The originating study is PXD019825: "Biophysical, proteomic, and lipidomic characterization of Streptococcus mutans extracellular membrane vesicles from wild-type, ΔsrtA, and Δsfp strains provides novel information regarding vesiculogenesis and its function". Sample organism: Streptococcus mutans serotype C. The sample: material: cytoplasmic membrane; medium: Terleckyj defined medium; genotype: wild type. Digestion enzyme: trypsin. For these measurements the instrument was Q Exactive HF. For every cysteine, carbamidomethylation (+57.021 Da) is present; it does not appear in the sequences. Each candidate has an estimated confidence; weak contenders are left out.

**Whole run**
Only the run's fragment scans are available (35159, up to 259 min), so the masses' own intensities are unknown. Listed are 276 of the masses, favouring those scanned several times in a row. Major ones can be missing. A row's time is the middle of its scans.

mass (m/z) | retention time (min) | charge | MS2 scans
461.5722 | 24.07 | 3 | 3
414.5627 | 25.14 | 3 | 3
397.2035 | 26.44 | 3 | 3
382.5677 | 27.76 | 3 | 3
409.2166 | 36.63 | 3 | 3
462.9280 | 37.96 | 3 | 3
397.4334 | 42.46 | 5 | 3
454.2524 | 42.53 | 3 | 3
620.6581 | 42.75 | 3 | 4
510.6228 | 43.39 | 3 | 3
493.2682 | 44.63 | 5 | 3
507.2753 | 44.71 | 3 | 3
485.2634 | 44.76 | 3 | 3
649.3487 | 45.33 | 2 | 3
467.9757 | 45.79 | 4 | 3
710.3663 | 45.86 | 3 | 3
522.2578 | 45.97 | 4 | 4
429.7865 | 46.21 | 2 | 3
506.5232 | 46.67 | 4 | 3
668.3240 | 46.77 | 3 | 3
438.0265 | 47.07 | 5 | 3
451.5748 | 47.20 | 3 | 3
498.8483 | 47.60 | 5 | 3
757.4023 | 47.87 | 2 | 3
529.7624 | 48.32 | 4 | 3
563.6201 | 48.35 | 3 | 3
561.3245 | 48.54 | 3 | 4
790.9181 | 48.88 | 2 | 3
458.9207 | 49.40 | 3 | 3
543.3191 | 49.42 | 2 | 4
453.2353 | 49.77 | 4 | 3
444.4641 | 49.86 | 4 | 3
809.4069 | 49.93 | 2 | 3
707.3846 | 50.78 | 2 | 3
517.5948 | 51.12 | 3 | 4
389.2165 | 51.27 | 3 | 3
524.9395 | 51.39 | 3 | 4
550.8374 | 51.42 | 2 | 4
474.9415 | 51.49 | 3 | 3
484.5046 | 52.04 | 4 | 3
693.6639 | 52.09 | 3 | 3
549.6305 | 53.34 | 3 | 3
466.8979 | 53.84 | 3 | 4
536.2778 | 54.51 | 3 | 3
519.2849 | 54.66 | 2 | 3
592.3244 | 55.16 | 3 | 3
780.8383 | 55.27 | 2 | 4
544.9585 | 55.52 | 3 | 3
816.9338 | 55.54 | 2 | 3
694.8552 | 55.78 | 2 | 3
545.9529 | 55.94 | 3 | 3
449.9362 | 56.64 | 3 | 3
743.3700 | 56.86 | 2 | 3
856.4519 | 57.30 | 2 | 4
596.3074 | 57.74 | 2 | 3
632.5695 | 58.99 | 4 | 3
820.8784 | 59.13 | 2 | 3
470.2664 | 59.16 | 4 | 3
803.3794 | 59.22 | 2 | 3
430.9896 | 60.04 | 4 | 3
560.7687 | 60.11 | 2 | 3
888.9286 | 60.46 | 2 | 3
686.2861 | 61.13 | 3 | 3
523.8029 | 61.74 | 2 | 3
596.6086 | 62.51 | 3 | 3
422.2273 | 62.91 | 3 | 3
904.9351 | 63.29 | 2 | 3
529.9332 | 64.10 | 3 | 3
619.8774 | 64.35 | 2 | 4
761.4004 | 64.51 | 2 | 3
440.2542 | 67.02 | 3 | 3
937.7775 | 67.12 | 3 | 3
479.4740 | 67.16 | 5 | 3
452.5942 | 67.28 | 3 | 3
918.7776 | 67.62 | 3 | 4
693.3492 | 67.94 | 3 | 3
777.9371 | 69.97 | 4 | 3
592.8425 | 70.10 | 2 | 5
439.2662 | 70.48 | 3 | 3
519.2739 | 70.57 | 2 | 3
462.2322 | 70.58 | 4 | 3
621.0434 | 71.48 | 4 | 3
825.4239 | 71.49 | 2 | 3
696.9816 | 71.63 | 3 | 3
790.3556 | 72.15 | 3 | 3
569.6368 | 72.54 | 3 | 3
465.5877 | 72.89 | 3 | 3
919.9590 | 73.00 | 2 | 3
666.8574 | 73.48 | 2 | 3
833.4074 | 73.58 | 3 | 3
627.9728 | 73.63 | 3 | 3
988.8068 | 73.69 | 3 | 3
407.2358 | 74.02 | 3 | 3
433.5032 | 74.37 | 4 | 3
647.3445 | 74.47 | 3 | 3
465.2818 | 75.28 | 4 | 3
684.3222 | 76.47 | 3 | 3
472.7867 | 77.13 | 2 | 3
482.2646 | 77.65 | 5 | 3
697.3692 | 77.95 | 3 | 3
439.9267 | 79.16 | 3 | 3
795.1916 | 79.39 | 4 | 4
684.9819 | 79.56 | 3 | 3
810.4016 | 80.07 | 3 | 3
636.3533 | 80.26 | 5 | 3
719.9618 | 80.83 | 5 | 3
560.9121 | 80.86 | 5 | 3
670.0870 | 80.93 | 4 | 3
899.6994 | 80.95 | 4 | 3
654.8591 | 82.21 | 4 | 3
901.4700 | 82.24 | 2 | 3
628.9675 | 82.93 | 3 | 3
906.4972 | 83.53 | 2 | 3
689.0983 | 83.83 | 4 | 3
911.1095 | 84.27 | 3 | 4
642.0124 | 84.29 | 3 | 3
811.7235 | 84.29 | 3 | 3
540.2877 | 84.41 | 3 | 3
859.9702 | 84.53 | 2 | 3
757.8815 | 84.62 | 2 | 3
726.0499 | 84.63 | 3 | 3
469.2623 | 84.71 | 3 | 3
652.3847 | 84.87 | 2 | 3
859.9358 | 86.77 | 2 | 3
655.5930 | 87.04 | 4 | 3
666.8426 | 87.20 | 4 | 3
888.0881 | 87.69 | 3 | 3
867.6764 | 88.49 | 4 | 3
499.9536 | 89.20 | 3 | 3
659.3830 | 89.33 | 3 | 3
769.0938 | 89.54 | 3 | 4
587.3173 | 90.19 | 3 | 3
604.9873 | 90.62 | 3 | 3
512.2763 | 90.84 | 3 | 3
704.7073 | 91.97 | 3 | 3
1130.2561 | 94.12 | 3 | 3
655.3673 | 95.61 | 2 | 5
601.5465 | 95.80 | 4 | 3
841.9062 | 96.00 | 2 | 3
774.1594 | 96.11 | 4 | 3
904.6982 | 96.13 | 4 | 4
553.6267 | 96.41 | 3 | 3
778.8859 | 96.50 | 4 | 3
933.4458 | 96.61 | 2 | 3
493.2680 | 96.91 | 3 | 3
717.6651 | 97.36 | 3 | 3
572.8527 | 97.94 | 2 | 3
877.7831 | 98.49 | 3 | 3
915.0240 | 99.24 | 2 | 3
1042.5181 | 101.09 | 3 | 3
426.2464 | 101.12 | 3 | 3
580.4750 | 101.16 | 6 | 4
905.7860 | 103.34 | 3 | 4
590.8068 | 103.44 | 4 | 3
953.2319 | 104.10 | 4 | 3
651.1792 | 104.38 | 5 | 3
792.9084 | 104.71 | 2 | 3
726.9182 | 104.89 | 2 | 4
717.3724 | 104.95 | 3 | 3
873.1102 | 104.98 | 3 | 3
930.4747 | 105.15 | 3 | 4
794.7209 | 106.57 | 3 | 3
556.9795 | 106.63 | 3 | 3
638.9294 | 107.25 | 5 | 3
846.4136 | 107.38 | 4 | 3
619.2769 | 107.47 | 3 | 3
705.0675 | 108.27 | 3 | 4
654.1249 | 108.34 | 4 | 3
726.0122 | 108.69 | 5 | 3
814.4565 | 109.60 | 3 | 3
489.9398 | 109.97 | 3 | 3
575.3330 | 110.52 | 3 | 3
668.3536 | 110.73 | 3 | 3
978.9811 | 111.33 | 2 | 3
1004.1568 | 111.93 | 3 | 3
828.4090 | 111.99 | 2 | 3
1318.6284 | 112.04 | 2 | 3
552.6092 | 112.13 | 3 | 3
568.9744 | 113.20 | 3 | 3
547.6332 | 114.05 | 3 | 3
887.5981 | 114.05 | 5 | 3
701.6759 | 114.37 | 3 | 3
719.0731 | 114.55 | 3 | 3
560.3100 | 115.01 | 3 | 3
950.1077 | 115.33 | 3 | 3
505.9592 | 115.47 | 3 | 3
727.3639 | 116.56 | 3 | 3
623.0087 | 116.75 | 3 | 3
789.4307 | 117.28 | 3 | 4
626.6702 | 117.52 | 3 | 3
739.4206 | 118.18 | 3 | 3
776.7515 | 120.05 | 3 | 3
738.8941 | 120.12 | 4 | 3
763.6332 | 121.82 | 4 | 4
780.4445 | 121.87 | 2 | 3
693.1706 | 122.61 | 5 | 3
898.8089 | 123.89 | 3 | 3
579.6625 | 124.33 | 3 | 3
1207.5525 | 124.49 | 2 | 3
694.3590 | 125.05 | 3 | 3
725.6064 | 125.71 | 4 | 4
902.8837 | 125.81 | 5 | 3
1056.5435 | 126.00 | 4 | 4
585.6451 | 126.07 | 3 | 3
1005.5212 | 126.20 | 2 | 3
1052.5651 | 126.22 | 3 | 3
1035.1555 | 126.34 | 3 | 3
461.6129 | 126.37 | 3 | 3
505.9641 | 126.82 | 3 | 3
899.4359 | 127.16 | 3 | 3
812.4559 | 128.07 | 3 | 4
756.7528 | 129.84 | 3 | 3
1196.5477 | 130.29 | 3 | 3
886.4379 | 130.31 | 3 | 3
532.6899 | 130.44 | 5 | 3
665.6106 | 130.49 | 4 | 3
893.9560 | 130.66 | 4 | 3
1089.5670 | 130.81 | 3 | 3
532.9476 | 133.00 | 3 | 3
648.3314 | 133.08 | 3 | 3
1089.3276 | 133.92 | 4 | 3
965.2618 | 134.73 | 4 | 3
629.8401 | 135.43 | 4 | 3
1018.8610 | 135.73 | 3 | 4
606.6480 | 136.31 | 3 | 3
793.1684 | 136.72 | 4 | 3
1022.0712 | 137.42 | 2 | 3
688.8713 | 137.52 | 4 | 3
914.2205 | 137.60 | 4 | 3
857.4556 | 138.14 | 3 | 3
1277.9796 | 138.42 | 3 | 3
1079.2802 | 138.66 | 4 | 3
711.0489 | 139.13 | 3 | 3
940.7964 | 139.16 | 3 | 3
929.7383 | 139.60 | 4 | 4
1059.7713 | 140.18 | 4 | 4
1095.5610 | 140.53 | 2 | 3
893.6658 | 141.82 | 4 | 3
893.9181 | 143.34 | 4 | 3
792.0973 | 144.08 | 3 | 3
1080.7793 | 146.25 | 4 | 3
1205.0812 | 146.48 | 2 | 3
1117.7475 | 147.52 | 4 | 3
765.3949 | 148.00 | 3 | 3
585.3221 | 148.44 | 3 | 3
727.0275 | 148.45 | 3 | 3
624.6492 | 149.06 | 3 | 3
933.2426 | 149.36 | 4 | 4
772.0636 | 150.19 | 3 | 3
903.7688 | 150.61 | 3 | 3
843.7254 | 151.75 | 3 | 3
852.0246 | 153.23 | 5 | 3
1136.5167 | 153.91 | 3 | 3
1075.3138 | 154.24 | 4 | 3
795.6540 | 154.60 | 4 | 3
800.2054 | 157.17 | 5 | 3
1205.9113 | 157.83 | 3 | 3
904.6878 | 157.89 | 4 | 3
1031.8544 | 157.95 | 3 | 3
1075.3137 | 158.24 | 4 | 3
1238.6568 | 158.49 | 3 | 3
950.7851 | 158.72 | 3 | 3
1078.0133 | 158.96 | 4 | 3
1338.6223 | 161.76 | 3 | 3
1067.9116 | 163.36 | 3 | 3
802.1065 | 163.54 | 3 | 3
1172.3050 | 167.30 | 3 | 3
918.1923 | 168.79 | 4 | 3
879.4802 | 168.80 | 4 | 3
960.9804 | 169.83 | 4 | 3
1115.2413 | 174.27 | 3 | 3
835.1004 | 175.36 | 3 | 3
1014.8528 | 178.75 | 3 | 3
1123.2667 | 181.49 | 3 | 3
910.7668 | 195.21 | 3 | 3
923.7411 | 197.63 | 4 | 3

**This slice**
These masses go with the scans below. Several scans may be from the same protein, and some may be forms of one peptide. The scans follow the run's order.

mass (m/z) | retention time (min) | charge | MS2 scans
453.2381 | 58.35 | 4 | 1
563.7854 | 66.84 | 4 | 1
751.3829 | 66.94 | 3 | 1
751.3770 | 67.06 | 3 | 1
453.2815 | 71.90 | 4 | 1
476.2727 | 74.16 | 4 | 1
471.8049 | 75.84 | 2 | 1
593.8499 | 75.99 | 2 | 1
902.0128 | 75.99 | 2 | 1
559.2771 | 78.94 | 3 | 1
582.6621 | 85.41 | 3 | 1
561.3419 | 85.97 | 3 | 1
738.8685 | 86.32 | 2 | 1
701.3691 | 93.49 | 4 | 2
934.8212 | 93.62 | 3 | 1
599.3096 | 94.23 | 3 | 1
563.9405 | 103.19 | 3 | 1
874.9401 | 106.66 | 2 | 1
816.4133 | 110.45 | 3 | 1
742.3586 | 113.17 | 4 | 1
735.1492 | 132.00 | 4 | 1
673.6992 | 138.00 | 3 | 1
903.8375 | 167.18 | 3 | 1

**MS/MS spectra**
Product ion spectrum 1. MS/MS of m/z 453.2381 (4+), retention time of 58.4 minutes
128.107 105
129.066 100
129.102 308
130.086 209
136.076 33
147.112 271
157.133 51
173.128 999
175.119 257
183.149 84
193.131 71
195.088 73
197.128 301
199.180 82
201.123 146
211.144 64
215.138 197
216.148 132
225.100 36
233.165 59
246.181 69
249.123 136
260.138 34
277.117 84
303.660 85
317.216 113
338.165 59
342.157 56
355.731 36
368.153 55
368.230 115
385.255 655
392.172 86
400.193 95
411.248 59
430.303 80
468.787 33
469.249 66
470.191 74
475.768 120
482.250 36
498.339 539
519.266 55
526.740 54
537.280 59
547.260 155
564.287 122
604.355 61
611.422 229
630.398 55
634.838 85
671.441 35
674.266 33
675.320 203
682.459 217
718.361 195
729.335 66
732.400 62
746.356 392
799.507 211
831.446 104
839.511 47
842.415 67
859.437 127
Ions assigned: 129.102 y_1-H2O, 130.086 y_1-NH3, 147.112 y_1, 173.128 a_2, 201.123 b_2, 317.216 y_3, 342.157 int(FGH), 430.303 y_4, 468.787 y_9 2+, 469.249 y_14 3+, 537.280 y_16 3+, 634.838 y_13 2+, 671.441 y_6, 799.507 y_8
Match: SIFGHSMGGHGALQIGLK (prob. 0.90)
Source protein: S-formylglutathione hydrolase (fghA, A0AAX1K242)
Probably mixed in: NREFQAILPIR, 3+, precursor 452.93. Ions: 175.119 y_1, 385.255 y_3, 400.193 b_3, 498.339 y_4, 547.260 b_4, 611.422 y_5, 675.320 b_5, 682.459 y_6, 746.356 b_6, 859.437 b_7

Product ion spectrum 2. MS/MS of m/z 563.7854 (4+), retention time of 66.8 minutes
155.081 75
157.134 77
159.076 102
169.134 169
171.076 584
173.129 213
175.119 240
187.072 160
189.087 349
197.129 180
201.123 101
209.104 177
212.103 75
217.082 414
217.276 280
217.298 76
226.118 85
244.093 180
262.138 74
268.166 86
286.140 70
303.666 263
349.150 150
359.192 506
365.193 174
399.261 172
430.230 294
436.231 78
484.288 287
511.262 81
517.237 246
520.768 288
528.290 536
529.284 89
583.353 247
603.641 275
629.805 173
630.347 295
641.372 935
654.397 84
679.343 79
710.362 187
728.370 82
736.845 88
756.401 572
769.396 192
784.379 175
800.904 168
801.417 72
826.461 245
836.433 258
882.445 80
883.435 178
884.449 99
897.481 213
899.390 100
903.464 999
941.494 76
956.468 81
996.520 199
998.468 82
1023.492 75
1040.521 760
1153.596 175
Ions assigned: 159.076 int(DA-CO), 175.119 y_1, 187.072 int(DA), 189.087 a_2, 209.104 int(HA), 217.082 b_2, 226.118 int(PQ), 244.093 int(DAG), 349.150 int(YGQ), 365.193 int(AGVH), 511.262 y_4-NH3, 520.768 y_8 2+, 528.290 y_4, 603.641 y_15 3+, 641.372 y_5, 679.343 y_18 3+, 756.401 y_6, 800.904 y_13 2+, 836.433 y_14 2+, 903.464 y_7, 1023.492 y_8-NH3, 1040.521 y_8, 1153.596 y_9
Match: TDAGVHAYGQVIHFDLPQQR (prob. 0.99)
Source protein: tRNA pseudouridine synthase A (truA, Q8DWH1)

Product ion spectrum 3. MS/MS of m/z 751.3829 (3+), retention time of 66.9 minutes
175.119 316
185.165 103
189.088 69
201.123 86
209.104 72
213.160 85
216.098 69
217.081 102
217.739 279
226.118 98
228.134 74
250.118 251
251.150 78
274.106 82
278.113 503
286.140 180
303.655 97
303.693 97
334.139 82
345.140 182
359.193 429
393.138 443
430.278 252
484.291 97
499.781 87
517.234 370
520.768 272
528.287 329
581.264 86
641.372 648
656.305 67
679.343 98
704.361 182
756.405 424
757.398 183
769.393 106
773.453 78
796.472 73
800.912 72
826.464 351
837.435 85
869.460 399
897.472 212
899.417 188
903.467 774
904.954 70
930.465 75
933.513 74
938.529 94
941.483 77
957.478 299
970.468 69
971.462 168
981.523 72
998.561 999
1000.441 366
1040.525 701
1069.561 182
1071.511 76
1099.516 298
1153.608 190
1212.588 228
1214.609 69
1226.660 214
Same neutral mass as scan 2, in a different charge state and at about the same time. Recurring here: scan 2's y_4, y_5, y_6, y_7, y_8, y_8 2+, y_9 and y_13 2+.
Ions assigned: 175.119 y_1, 189.088 a_2, 217.081 b_2, 228.134 int(AGV), 345.140 b_4, 520.768 y_8 2+, 528.287 y_4, 581.264 b_6, 641.372 y_5, 756.405 y_6, 800.912 y_13 2+, 903.467 y_7, 904.954 y_15 2+, 1000.441 b_10, 1040.525 y_8, 1099.516 b_11, 1153.608 y_9, 1212.588 b_12
Match: TDAGVHAYGQVIHFDLPQQR (prob. 0.90)
Source protein: tRNA pseudouridine synthase A (truA, Q8DWH1)

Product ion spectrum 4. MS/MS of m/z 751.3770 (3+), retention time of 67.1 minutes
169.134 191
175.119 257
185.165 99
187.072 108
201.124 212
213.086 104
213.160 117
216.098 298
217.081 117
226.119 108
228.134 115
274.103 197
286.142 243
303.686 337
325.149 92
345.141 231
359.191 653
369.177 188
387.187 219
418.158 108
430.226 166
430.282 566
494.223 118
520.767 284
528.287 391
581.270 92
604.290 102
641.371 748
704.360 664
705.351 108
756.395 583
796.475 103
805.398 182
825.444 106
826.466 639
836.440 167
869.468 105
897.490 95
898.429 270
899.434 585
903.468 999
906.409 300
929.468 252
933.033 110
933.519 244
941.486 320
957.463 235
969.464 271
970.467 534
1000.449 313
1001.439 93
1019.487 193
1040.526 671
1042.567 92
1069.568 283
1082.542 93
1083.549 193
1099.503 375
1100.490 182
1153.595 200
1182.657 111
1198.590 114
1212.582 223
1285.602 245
Same neutral mass as scan 2, in a different charge state and at about the same time. Shared peaks include scan 2's y_4, y_5, y_6, y_7, y_8, y_8 2+, y_9 and y_14 2+.
Ions assigned: 175.119 y_1, 217.081 b_2, 228.134 int(AGV), 345.141 b_4, 520.767 y_8 2+, 528.287 y_4, 581.270 b_6, 641.371 y_5, 756.395 y_6, 836.440 y_14 2+, 903.468 y_7, 1000.449 b_10, 1040.526 y_8, 1099.503 b_11, 1153.595 y_9, 1212.582 b_12
Match: TDAGVHAYGQVIHFDLPQQR (prob. 0.98)
Source protein: tRNA pseudouridine synthase A (truA, Q8DWH1)

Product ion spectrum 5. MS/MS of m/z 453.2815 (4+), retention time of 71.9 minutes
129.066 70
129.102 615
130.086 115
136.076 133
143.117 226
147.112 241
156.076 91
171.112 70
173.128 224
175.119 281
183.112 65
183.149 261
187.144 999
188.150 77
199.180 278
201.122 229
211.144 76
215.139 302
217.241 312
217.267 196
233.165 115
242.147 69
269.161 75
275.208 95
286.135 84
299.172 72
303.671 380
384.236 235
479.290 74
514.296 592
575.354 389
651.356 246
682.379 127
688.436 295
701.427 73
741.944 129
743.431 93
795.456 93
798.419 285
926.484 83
Ions assigned: 129.102 y_1-H2O, 130.086 y_1-NH3, 147.112 y_1, 187.144 a_2, 188.150 a_2 isotope, 215.139 b_2, 275.208 y_2, 575.354 y_5, 682.379 int(PLDKDL), 688.436 y_6, 741.944 y_13 2+
Match: TLIPLDKDLIINSVKK (prob. 0.90)
Source protein: Acetoin dehydrogenase (TPP-dependent), E1 component beta subunit (adhB, Q8DWD6)

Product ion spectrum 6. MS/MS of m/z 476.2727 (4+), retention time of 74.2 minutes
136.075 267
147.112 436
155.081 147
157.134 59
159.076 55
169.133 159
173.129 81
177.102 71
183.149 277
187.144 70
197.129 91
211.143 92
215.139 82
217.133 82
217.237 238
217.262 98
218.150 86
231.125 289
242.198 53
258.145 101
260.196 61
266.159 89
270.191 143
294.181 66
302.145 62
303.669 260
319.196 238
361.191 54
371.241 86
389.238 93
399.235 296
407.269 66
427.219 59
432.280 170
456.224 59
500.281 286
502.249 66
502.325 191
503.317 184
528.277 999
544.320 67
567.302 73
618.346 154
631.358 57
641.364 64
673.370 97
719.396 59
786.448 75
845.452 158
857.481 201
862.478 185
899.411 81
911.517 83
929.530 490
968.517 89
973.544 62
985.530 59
Ions assigned: 147.112 y_1, 183.149 int(PL-CO), 187.144 int(LT-CO), 197.129 int(LT-H2O), 211.143 int(PL), 215.139 int(LT), 218.150 y_2, 242.198 a_2, 270.191 b_2, 319.196 y_3, 371.241 a_3, 399.235 b_3, 427.219 int(PLTD), 432.280 y_4, 500.281 a_4, 503.317 y_5, 528.277 b_4, 618.346 y_6, 631.358 y_12 2+, 641.364 b_5, 719.396 y_7, 845.452 b_7, 911.517 y_9-H2O, 929.530 y_9, 973.544 b_8
Match: RIEELGFKPLTDALTAK (prob. 0.99)
Source protein: tRNA uridine 5-carboxymethylaminomethyl modification enzyme MnmG (mnmG, Q8DRS6)
Probably mixed in: KHPFGPGPVQALEHFLK, 4+, precursor 476.27. Ions: 260.196 y_2, 266.159 b_2, 544.320 y_4, 567.302 b_5, 673.370 y_5, 786.448 y_6, 857.481 y_7

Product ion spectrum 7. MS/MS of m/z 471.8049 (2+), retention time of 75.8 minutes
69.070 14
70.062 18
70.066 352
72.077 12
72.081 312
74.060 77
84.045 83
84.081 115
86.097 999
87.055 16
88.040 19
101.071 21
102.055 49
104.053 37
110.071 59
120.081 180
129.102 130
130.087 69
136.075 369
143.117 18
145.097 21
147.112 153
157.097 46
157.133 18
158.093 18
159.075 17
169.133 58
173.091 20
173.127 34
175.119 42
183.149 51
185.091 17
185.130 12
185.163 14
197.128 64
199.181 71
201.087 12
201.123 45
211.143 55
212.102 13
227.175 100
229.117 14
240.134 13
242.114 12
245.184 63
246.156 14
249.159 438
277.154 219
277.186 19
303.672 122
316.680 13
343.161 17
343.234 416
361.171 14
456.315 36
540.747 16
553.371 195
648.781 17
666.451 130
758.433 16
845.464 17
Ions assigned: 70.066 imm P, 72.081 imm V, 84.081 imm K-NH3, 86.097 imm L/I, 129.102 y_1-H2O, 130.087 y_1-NH3, 136.075 imm Y, 147.112 y_1, 169.133 int(PV-CO), 183.149 int(LP-CO), 197.128 int(PV), 211.143 int(LP), 249.159 a_2, 277.154 b_2, 277.186 y_5 2+, 343.234 y_3, 456.315 y_4, 553.371 y_5, 666.451 y_6
Match: LYLPLPVK (prob. 0.99)
Source protein: ABC transporter permease (IGS65_003030, A0AAX1K451)

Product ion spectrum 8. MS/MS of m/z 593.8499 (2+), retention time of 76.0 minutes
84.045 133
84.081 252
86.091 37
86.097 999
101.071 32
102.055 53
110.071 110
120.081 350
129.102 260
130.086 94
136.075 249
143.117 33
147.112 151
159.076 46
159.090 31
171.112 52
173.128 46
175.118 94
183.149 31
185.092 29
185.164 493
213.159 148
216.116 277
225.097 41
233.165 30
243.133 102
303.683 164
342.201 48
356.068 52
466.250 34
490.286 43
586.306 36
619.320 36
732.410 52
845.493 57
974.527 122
Ions assigned: 84.045 imm E-H2O, 84.081 imm K-NH3, 86.097 imm L/I, 102.055 imm E, 129.102 y_1-H2O, 130.086 y_1-NH3, 147.112 y_1, 185.164 a_2, 213.159 b_2, 243.133 int(IE), 342.201 b_3, 490.286 y_4, 619.320 y_5, 732.410 y_6, 845.493 y_7, 974.527 y_8
Match: VIELLETEIK (prob. 0.99)
Source protein: tRNA uridine 5-carboxymethylaminomethyl modification enzyme MnmG (mnmG, Q8DRS6)

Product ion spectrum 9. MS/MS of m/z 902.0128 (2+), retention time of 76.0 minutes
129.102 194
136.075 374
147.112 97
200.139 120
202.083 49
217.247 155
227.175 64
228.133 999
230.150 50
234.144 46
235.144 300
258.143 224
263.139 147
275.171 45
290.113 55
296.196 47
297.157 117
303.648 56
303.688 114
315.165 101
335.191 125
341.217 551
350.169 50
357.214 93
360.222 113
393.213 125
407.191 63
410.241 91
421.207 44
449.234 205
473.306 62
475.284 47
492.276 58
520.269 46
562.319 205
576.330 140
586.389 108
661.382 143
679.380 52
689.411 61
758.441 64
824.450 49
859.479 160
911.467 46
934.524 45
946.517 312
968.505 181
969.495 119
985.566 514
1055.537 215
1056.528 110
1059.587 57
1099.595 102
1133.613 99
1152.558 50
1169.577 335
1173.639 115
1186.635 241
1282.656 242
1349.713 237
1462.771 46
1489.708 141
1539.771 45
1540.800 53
Ions assigned: 129.102 y_1-H2O, 136.075 imm Y, 147.112 y_1, 200.139 a_2, 202.083 int(SN), 227.175 int(IL), 228.133 b_2, 258.143 y_2-NH3, 275.171 y_2, 341.217 b_3, 357.214 y_3-NH3, 475.284 y_4, 576.330 y_5, 689.411 y_6, 985.566 y_9, 1099.595 y_10, 1186.635 y_11, 1349.713 y_12, 1462.771 y_13
Match: INILYSNPQALTTVQK (prob. 0.90)
Source protein: ABC transporter permease (IGS65_003030, A0AAX1K451)
Probably mixed in: VYSGILNSGSYVLNTSK, 2+, precursor 901.47. Ions: 234.144 y_2, 263.139 b_2, 335.191 y_3, 350.169 b_3, 407.191 b_4, 449.234 y_4, 520.269 b_5, 562.319 y_5, 661.382 y_6, 824.450 y_7, 1169.577 y_11, 1282.656 y_12

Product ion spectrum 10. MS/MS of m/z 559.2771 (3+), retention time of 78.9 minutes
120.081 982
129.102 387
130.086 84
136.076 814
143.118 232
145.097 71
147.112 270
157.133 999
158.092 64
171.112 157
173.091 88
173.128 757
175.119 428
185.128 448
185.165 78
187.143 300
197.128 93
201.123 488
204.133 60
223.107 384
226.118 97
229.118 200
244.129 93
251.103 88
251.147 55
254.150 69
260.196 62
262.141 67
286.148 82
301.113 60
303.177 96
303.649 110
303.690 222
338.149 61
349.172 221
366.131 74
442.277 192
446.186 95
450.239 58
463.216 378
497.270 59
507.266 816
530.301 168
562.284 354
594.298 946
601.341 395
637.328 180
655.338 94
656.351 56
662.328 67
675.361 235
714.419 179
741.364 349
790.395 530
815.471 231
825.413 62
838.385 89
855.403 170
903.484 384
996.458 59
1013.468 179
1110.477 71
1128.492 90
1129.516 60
Ions assigned: 120.081 imm F, 136.076 imm Y, 157.133 a_2, 158.092 y_1-NH3, 173.128 int(IS-CO), 175.119 y_1, 185.128 b_2, 201.123 int(IS), 223.107 int(SY-CO), 251.103 int(SY), 286.148 y_2-NH3, 303.177 y_2, 366.131 int(SYD), 450.239 y_3, 507.266 y_4, 530.301 b_5-H2O, 594.298 y_5, 741.364 y_6, 838.385 y_7-NH3, 855.403 y_7, 996.458 y_9-NH3, 1013.468 y_9, 1110.477 y_10-H2O, 1128.492 y_10
Match: AIISYDGTNFSGFQR (prob. 0.90)
Source protein: tRNA pseudouridine synthase A (truA, Q8DWH1)
Probably mixed in: VATAATASVLDIVNSDK, 3+, precursor 558.97. Ions: 147.112 y_1, 171.112 b_2, 349.172 y_3, 463.216 y_4, 562.284 y_5, 675.361 y_6, 790.395 y_7

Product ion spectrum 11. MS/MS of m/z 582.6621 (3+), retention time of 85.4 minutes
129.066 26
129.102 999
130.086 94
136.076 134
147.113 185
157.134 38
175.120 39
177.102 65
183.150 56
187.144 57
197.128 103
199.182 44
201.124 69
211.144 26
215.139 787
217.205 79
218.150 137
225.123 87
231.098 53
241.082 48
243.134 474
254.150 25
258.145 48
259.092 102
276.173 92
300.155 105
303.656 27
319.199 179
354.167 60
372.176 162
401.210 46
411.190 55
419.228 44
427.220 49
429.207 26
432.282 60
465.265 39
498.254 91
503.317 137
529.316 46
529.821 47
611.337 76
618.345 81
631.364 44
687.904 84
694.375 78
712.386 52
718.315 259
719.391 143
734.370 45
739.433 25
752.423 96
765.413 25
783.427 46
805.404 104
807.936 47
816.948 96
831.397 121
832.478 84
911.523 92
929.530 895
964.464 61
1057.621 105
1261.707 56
Against scan 6, this peptide measures about 156.10 Da lighter. The peaks in common include scan 6's y_2, y_3, y_4, y_5, y_6, y_7, y_9 and y_12 2+. Moved by the same mass: scan 6's b_3 to 243.134 (b_2 here), b_4 to 372.176 (b_3 here).
Ions assigned: 129.102 y_1-H2O, 130.086 y_1-NH3, 147.113 y_1, 183.150 int(PL-CO), 201.124 y_2-NH3, 211.144 int(PL), 215.139 a_2, 218.150 y_2, 225.123 b_2-H2O, 231.098 int(EE-CO), 241.082 int(EE-H2O), 243.134 b_2, 259.092 int(EE), 276.173 int(FK), 300.155 int(ELG), 319.199 y_3, 354.167 b_3-H2O, 372.176 b_3, 427.220 int(PLTD), 432.282 y_4, 465.265 y_9 2+, 498.254 int(PLTDA), 503.317 y_5, 529.316 y_10 2+, 529.821 y_10 2+ isotope, 611.337 int(PLTDAL), 618.345 y_6, 631.364 y_12 2+, 687.904 y_13 2+, 719.391 y_7, 752.423 y_14 2+, 807.936 y_15-H2O 2+, 816.948 y_15 2+, 832.478 y_8, 911.523 y_9-H2O, 929.530 y_9, 1057.621 y_10, 1261.707 y_12
Match: IEELGFKPLTDALTAK (prob. 0.99)
Source protein: tRNA uridine 5-carboxymethylaminomethyl modification enzyme MnmG (mnmG, Q8DRS6)

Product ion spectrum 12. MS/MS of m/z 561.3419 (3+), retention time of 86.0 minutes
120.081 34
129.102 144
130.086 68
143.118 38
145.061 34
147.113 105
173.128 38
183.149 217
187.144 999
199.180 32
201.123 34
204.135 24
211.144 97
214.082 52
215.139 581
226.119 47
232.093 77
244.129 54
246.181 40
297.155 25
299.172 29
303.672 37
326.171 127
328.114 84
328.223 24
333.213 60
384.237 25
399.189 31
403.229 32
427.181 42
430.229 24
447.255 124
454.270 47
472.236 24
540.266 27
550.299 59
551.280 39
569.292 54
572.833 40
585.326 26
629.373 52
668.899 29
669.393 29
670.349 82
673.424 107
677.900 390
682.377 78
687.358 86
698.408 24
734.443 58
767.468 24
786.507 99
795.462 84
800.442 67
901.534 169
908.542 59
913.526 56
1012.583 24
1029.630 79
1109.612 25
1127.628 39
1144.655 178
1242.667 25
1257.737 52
Against scan 5, the neutral mass is about 128.09 Da lighter. Shared peaks include that scan's b_2 and y_1. Moved by the same mass, divided by the ion's charge: that scan's y_5 to 447.255 (y_4 here), y_13 2+ to 677.900 (y_12 2+ here).
Ions assigned: 129.102 y_1-H2O, 130.086 y_1-NH3, 147.113 y_1, 183.149 int(IP-CO), 187.144 a_2, 211.144 int(IP), 215.139 b_2, 244.129 int(DK), 246.181 y_2, 326.171 int(PLD), 328.223 b_3, 333.213 y_3, 430.229 y_4-NH3, 447.255 y_4, 472.236 int(LDKD), 569.292 int(PLDKD), 572.833 y_10 2+, 629.373 y_11 2+, 668.899 y_12-H2O 2+, 669.393 y_12-NH3 2+, 673.424 y_6, 677.900 y_12 2+, 682.377 int(PLDKDL), 734.443 y_13 2+, 786.507 y_7, 901.534 y_8, 1029.630 y_9, 1127.628 y_10-NH3, 1144.655 y_10, 1257.737 y_11
Match: TLIPLDKDLIINSVK (prob. 0.99)
Source protein: Acetoin dehydrogenase (TPP-dependent), E1 component beta subunit (adhB, Q8DWD6)

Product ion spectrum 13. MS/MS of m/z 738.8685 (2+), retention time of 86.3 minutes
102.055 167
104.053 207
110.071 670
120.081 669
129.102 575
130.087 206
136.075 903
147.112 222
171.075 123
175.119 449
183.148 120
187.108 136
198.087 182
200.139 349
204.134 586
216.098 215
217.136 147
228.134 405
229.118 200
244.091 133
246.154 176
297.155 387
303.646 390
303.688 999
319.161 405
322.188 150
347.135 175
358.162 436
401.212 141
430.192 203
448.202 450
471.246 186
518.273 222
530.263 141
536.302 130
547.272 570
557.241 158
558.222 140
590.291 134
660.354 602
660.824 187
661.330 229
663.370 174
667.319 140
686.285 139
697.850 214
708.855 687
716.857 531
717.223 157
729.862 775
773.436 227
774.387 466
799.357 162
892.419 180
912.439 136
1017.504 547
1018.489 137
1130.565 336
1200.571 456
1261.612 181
Ions assigned: 102.055 imm E, 104.053 imm M, 129.102 y_1-H2O, 130.087 y_1-NH3, 147.112 y_1, 187.108 y_2-NH3, 198.087 b_2-H2O, 204.134 y_2, 216.098 b_2, 319.161 y_3, 347.135 b_3, 358.162 int(IDE), 430.192 y_4-H2O, 448.202 y_4, 471.246 int(IDEI), 547.272 y_5, 557.241 b_5-H2O, 558.222 b_5-NH3, 660.354 y_6, 686.285 b_6-H2O, 729.862 precursor-H2O 2+, 773.436 y_7, 799.357 b_7-H2O, 912.439 b_8-H2O, 1017.504 y_9
Match: QSMIDEILVEDGK (prob. 0.99)
Source protein: tRNA uridine 5-carboxymethylaminomethyl modification enzyme MnmG (mnmG, Q8DRS6)

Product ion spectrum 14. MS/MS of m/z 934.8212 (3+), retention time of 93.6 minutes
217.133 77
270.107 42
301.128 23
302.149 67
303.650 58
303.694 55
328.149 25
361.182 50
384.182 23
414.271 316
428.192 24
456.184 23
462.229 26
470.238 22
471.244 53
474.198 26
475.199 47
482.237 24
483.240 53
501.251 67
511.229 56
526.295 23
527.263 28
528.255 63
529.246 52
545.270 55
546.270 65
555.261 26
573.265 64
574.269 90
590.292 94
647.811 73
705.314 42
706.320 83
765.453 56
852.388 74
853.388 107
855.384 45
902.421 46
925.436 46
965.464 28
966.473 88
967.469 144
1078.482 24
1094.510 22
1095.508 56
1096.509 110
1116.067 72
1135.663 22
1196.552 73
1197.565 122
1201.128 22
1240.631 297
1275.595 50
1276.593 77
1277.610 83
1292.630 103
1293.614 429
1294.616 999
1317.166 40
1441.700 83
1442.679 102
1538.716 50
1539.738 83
Ions assigned: 384.182 b_5-H2O, 414.271 y_4, 765.453 y_7, 1116.067 y_21 2+, 1135.663 y_10, 1201.128 y_23 2+
Match: VASGSGIGSAAQHSQSLEAWLTHIPGIK (prob. 0.60)
Source protein: Acetoin dehydrogenase (TPP-dependent), E1 component beta subunit (adhB, Q8DWD6), if the peptide is right

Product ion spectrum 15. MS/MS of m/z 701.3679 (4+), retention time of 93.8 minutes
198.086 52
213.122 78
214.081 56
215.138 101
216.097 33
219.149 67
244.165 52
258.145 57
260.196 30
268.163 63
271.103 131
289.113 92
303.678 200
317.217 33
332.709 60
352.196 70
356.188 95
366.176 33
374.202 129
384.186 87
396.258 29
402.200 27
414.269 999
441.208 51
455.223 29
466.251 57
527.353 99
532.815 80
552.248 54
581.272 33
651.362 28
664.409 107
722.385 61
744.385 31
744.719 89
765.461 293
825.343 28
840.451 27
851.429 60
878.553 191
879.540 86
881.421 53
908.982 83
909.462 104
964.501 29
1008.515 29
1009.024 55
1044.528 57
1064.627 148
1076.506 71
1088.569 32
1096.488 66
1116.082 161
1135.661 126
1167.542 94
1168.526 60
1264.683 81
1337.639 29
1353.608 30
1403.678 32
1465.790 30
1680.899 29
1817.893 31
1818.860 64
Ions assigned: 198.086 int(SQ-H2O), 215.138 int(LT), 216.097 int(SQ), 258.145 b_3, 260.196 y_2, 268.163 int(IPG), 289.113 int(SGSG), 317.217 y_3, 332.709 y_6 2+, 352.196 int(LTH), 374.202 a_5, 384.186 b_5-H2O, 396.258 y_4-H2O, 402.200 b_5, 414.269 y_4, 441.208 b_6-H2O, 527.353 y_5, 532.815 y_9 2+, 664.409 y_6, 744.385 y_21 3+, 765.461 y_7, 840.451 y_15 2+, 878.553 y_8, 908.982 y_16 2+, 964.501 y_17-NH3 2+, 1064.627 y_9, 1116.082 y_21 2+, 1135.661 y_10, 1264.683 y_11
Match: VASGSGIGSAAQHSQSLEAWLTHIPGIK (prob. 0.99)
Source protein: Acetoin dehydrogenase (TPP-dependent), E1 component beta subunit (adhB, Q8DWD6)

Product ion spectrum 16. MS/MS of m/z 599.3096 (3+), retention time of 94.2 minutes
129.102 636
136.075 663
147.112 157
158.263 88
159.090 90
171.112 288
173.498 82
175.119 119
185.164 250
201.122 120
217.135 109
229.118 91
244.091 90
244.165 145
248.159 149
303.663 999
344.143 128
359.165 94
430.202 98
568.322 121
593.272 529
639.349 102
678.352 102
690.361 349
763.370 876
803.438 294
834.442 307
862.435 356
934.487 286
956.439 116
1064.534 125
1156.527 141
Ions assigned: 129.102 y_1-H2O, 136.075 imm Y, 147.112 y_1, 171.112 int(IG), 201.122 int(VT), 229.118 int(ID), 248.159 y_2, 344.143 int(IDD), 359.165 b_3, 430.202 b_4, 690.361 y_6, 763.370 b_7, 834.442 a_8, 862.435 b_8, 934.487 y_8
Match: RSDAYIGVMIDDLVTK (prob. 0.90)
Source protein: tRNA uridine 5-carboxymethylaminomethyl modification enzyme MnmG (mnmG, Q8DRS6)

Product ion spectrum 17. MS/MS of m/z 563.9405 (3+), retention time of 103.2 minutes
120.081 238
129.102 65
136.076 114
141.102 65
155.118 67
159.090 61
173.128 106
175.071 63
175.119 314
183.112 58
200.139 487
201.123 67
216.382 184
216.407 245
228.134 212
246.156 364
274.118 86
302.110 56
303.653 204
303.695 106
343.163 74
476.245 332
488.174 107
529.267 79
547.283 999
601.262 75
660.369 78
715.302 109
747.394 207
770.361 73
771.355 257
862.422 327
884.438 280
Ions assigned: 159.090 imm W, 173.128 int(SI-CO), 175.119 y_1, 183.112 int(SI-H2O), 200.139 a_2, 201.123 int(SI), 228.134 b_2, 246.156 y_2, 343.163 b_3, 476.245 y_4, 488.174 int(DWDA), 529.267 y_5-H2O, 547.283 y_5, 660.369 y_6, 715.302 b_6, 747.394 y_7, 862.422 y_8
Match: NIDWDAIDSIATEAR (prob. 0.99)
Source protein: tRNA uridine 5-carboxymethylaminomethyl modification enzyme MnmG (mnmG, Q8DRS6)

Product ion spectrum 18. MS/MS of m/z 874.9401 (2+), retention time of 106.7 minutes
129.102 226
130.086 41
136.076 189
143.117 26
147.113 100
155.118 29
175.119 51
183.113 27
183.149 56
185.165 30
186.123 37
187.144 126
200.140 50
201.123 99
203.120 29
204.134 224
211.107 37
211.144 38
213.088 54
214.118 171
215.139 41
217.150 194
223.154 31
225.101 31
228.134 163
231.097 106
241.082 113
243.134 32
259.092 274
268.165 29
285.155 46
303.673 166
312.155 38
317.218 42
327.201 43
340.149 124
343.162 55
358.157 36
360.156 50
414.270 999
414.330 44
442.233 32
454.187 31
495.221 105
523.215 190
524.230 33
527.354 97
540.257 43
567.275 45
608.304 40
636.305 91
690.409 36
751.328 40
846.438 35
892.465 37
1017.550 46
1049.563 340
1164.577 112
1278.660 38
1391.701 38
Ions assigned: 129.102 y_1-H2O, 130.086 y_1-NH3, 136.076 imm Y, 147.113 y_1, 183.149 int(IP-CO), 186.123 y_2-H2O, 200.140 int(NL-CO), 204.134 y_2, 211.144 int(IP), 213.088 int(DP), 214.118 int(VN), 228.134 int(NL), 231.097 a_2, 241.082 b_2-H2O, 259.092 b_2, 268.165 int(PLG), 317.218 y_3, 327.201 int(VNL), 340.149 b_3-H2O, 343.162 int(EVN), 358.157 b_3, 360.156 int(PDF), 414.270 y_4, 454.187 b_4-H2O, 523.215 int(PDFY), 527.354 y_5, 567.275 b_5-H2O, 636.305 int(PDFYI), 690.409 y_6, 1049.563 y_9, 1164.577 y_10, 1391.701 y_12
Match: EEVNLDPDFYIPLGK (prob. 0.99)
Source protein: Acetoin dehydrogenase (TPP-dependent), E1 component beta subunit (adhB, Q8DWD6)

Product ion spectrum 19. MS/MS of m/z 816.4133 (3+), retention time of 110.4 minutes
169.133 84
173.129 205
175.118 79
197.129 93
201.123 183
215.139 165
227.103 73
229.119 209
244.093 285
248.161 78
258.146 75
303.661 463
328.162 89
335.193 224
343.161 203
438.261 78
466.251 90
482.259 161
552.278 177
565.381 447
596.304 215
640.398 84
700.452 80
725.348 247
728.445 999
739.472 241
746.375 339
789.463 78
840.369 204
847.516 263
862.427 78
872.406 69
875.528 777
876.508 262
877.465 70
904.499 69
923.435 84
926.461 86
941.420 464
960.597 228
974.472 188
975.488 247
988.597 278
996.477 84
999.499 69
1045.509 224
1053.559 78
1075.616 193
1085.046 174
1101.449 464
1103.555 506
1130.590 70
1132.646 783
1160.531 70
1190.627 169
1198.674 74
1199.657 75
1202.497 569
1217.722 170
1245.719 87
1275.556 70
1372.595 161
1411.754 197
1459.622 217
Ions assigned: 169.133 int(VP-CO), 173.129 int(LS-CO), 197.129 int(VP), 201.123 int(LS), 215.139 int(LT), 244.093 int(EN), 248.161 y_2, 258.146 int(LSG), 335.193 y_3, 438.261 b_7 2+, 482.259 y_4, 565.381 b_5, 596.304 y_5, 700.452 a_6, 725.348 y_6, 728.445 b_6, 840.369 y_7, 847.516 a_7, 875.528 b_7, 926.461 b_16 2+, 941.420 y_8, 960.597 a_8, 974.472 b_17-H2O 2+, 988.597 b_8, 1075.616 b_9, 1101.449 y_9, 1132.646 b_10, 1202.497 y_10, 1245.719 b_11, 1372.595 y_12, 1459.622 y_13
Match: RVPVLYFLSGLTCTDENFSTK (prob. 0.99)
Source protein: S-formylglutathione hydrolase (fghA, A0AAX1K242)

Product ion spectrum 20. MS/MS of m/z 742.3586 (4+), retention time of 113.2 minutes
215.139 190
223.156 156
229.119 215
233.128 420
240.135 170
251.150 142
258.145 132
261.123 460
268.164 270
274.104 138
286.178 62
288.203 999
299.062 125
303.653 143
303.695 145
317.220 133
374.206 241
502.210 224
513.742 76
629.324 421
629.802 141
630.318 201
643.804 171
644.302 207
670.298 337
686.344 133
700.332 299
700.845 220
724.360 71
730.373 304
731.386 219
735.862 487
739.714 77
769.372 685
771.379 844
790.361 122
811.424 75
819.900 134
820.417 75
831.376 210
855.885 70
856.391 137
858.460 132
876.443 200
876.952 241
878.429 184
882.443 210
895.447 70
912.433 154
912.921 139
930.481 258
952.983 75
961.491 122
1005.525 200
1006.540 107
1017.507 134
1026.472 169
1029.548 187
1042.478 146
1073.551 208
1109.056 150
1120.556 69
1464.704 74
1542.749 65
Ions assigned: none
Match: unidentified

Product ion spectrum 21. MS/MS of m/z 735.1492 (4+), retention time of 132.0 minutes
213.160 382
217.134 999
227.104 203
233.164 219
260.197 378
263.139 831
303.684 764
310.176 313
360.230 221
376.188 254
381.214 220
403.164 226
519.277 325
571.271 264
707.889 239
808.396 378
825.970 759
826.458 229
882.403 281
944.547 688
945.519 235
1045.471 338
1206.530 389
Ions assigned: 213.160 b_2, 260.197 y_2, 360.230 b_3, 825.970 y_15 2+
Match: VLFLDEPTSGLDPATSQTIHSLILELK (prob. 0.60)
Source protein: ABC transporter, ATP-binding protein (SMU_370, Q8DVU5), if the peptide is right

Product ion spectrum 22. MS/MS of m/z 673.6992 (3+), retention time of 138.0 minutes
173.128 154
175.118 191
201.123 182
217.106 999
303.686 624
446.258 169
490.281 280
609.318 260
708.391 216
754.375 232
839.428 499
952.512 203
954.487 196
Ions assigned: 173.128 a_2, 201.123 b_2, 446.258 y_4, 609.318 y_5, 708.391 y_6, 754.375 b_8, 839.428 y_7, 952.512 y_8, 954.487 b_10
Match: ISGVNPADISILMVYLEGK (prob. 0.90)
Source protein: tRNA uridine 5-carboxymethylaminomethyl modification enzyme MnmG (mnmG, Q8DRS6)

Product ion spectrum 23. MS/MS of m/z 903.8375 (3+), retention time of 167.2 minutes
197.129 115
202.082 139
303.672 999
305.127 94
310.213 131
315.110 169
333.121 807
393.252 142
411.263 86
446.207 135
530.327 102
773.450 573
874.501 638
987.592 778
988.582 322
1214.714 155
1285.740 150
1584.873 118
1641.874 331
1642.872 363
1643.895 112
Ions assigned: 197.129 int(PV), 202.082 b_2, 305.127 a_3, 310.213 int(IPV), 315.110 b_3-H2O, 333.121 b_3, 446.207 b_4, 530.327 y_4, 773.450 y_7, 874.501 y_8, 987.592 y_9, 1214.714 y_11, 1285.740 y_12, 1584.873 y_15, 1641.874 y_16, 1642.872 y_16 isotope
Match: NSMIPVLTLVGPMAANLLTGSVLIER (prob. 0.90)
Source protein: ABC transporter permease (IGS65_006545, A0AAX1K144)

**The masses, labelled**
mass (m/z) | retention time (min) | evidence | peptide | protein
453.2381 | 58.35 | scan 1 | SIFGHSMGGHGALQIGLK | fghA
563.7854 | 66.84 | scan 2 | TDAGVHAYGQVIHFDLPQQR | truA
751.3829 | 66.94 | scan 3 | TDAGVHAYGQVIHFDLPQQR | truA
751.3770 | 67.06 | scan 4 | TDAGVHAYGQVIHFDLPQQR | truA
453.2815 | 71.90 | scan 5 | TLIPLDKDLIINSVKK | adhB
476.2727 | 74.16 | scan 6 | RIEELGFKPLTDALTAK | mnmG
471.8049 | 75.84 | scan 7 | LYLPLPVK | ABC transporter permease (A0AAX1K451)
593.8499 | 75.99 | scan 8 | VIELLETEIK | mnmG
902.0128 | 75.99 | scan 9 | INILYSNPQALTTVQK | ABC transporter permease (A0AAX1K451)
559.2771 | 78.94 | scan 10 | AIISYDGTNFSGFQR | truA
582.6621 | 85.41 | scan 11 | IEELGFKPLTDALTAK | mnmG
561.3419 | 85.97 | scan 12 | TLIPLDKDLIINSVK | adhB
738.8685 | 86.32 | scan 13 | QSMIDEILVEDGK | mnmG
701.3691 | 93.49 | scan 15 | VASGSGIGSAAQHSQSLEAWLTHIPGIK | adhB
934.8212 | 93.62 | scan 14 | VASGSGIGSAAQHSQSLEAWLTHIPGIK (uncertain) | adhB, if the peptide is right
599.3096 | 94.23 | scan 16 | RSDAYIGVMIDDLVTK | mnmG
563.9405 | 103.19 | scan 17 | NIDWDAIDSIATEAR | mnmG
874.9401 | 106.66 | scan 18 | EEVNLDPDFYIPLGK | adhB
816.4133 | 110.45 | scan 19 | RVPVLYFLSGLTCTDENFSTK | fghA
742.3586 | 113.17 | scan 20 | unknown | -
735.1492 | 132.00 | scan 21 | VLFLDEPTSGLDPATSQTIHSLILELK (uncertain) | ABC transporter, ATP-binding protein (Q8DVU5), if the peptide is right
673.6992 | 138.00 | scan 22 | ISGVNPADISILMVYLEGK | mnmG
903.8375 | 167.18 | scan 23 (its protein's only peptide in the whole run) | NSMIPVLTLVGPMAANLLTGSVLIER | ABC transporter permease (A0AAX1K144) (rests on one peptide)

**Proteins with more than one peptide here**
- Scans 1 and 19: 2 peptides of S-formylglutathione hydrolase (fghA, A0AAX1K242). These scans cover residues 42-62 and 140-157 of its 280 residues.
- Scans 2, 3, 4 and 10: 2 peptides of tRNA pseudouridine synthase A (truA, Q8DWH1). These scans cover residues 6-20 and 52-71 of its 249 residues.
- Scans 5, 12, 15 and 18: 4 peptides of Acetoin dehydrogenase (TPP-dependent), E1 component beta subunit (adhB, Q8DWD6). These scans cover residues 126-153, 190-204 and 247-262 of its 337 residues. Scan 14 may belong here too.
- Scans 6, 8, 11, 13, 16, 17 and 22: 7 peptides of tRNA uridine 5-carboxymethylaminomethyl modification enzyme MnmG (mnmG, Q8DRS6). These scans cover residues 124-136, 408-423, 497-513, 541-550, 576-590 and 607-625 of its 631 residues.
- Scans 7 and 9: 2 peptides of ABC transporter permease (IGS65_003030, A0AAX1K451). These scans cover residues 12-27 and 105-112 of its 535 residues.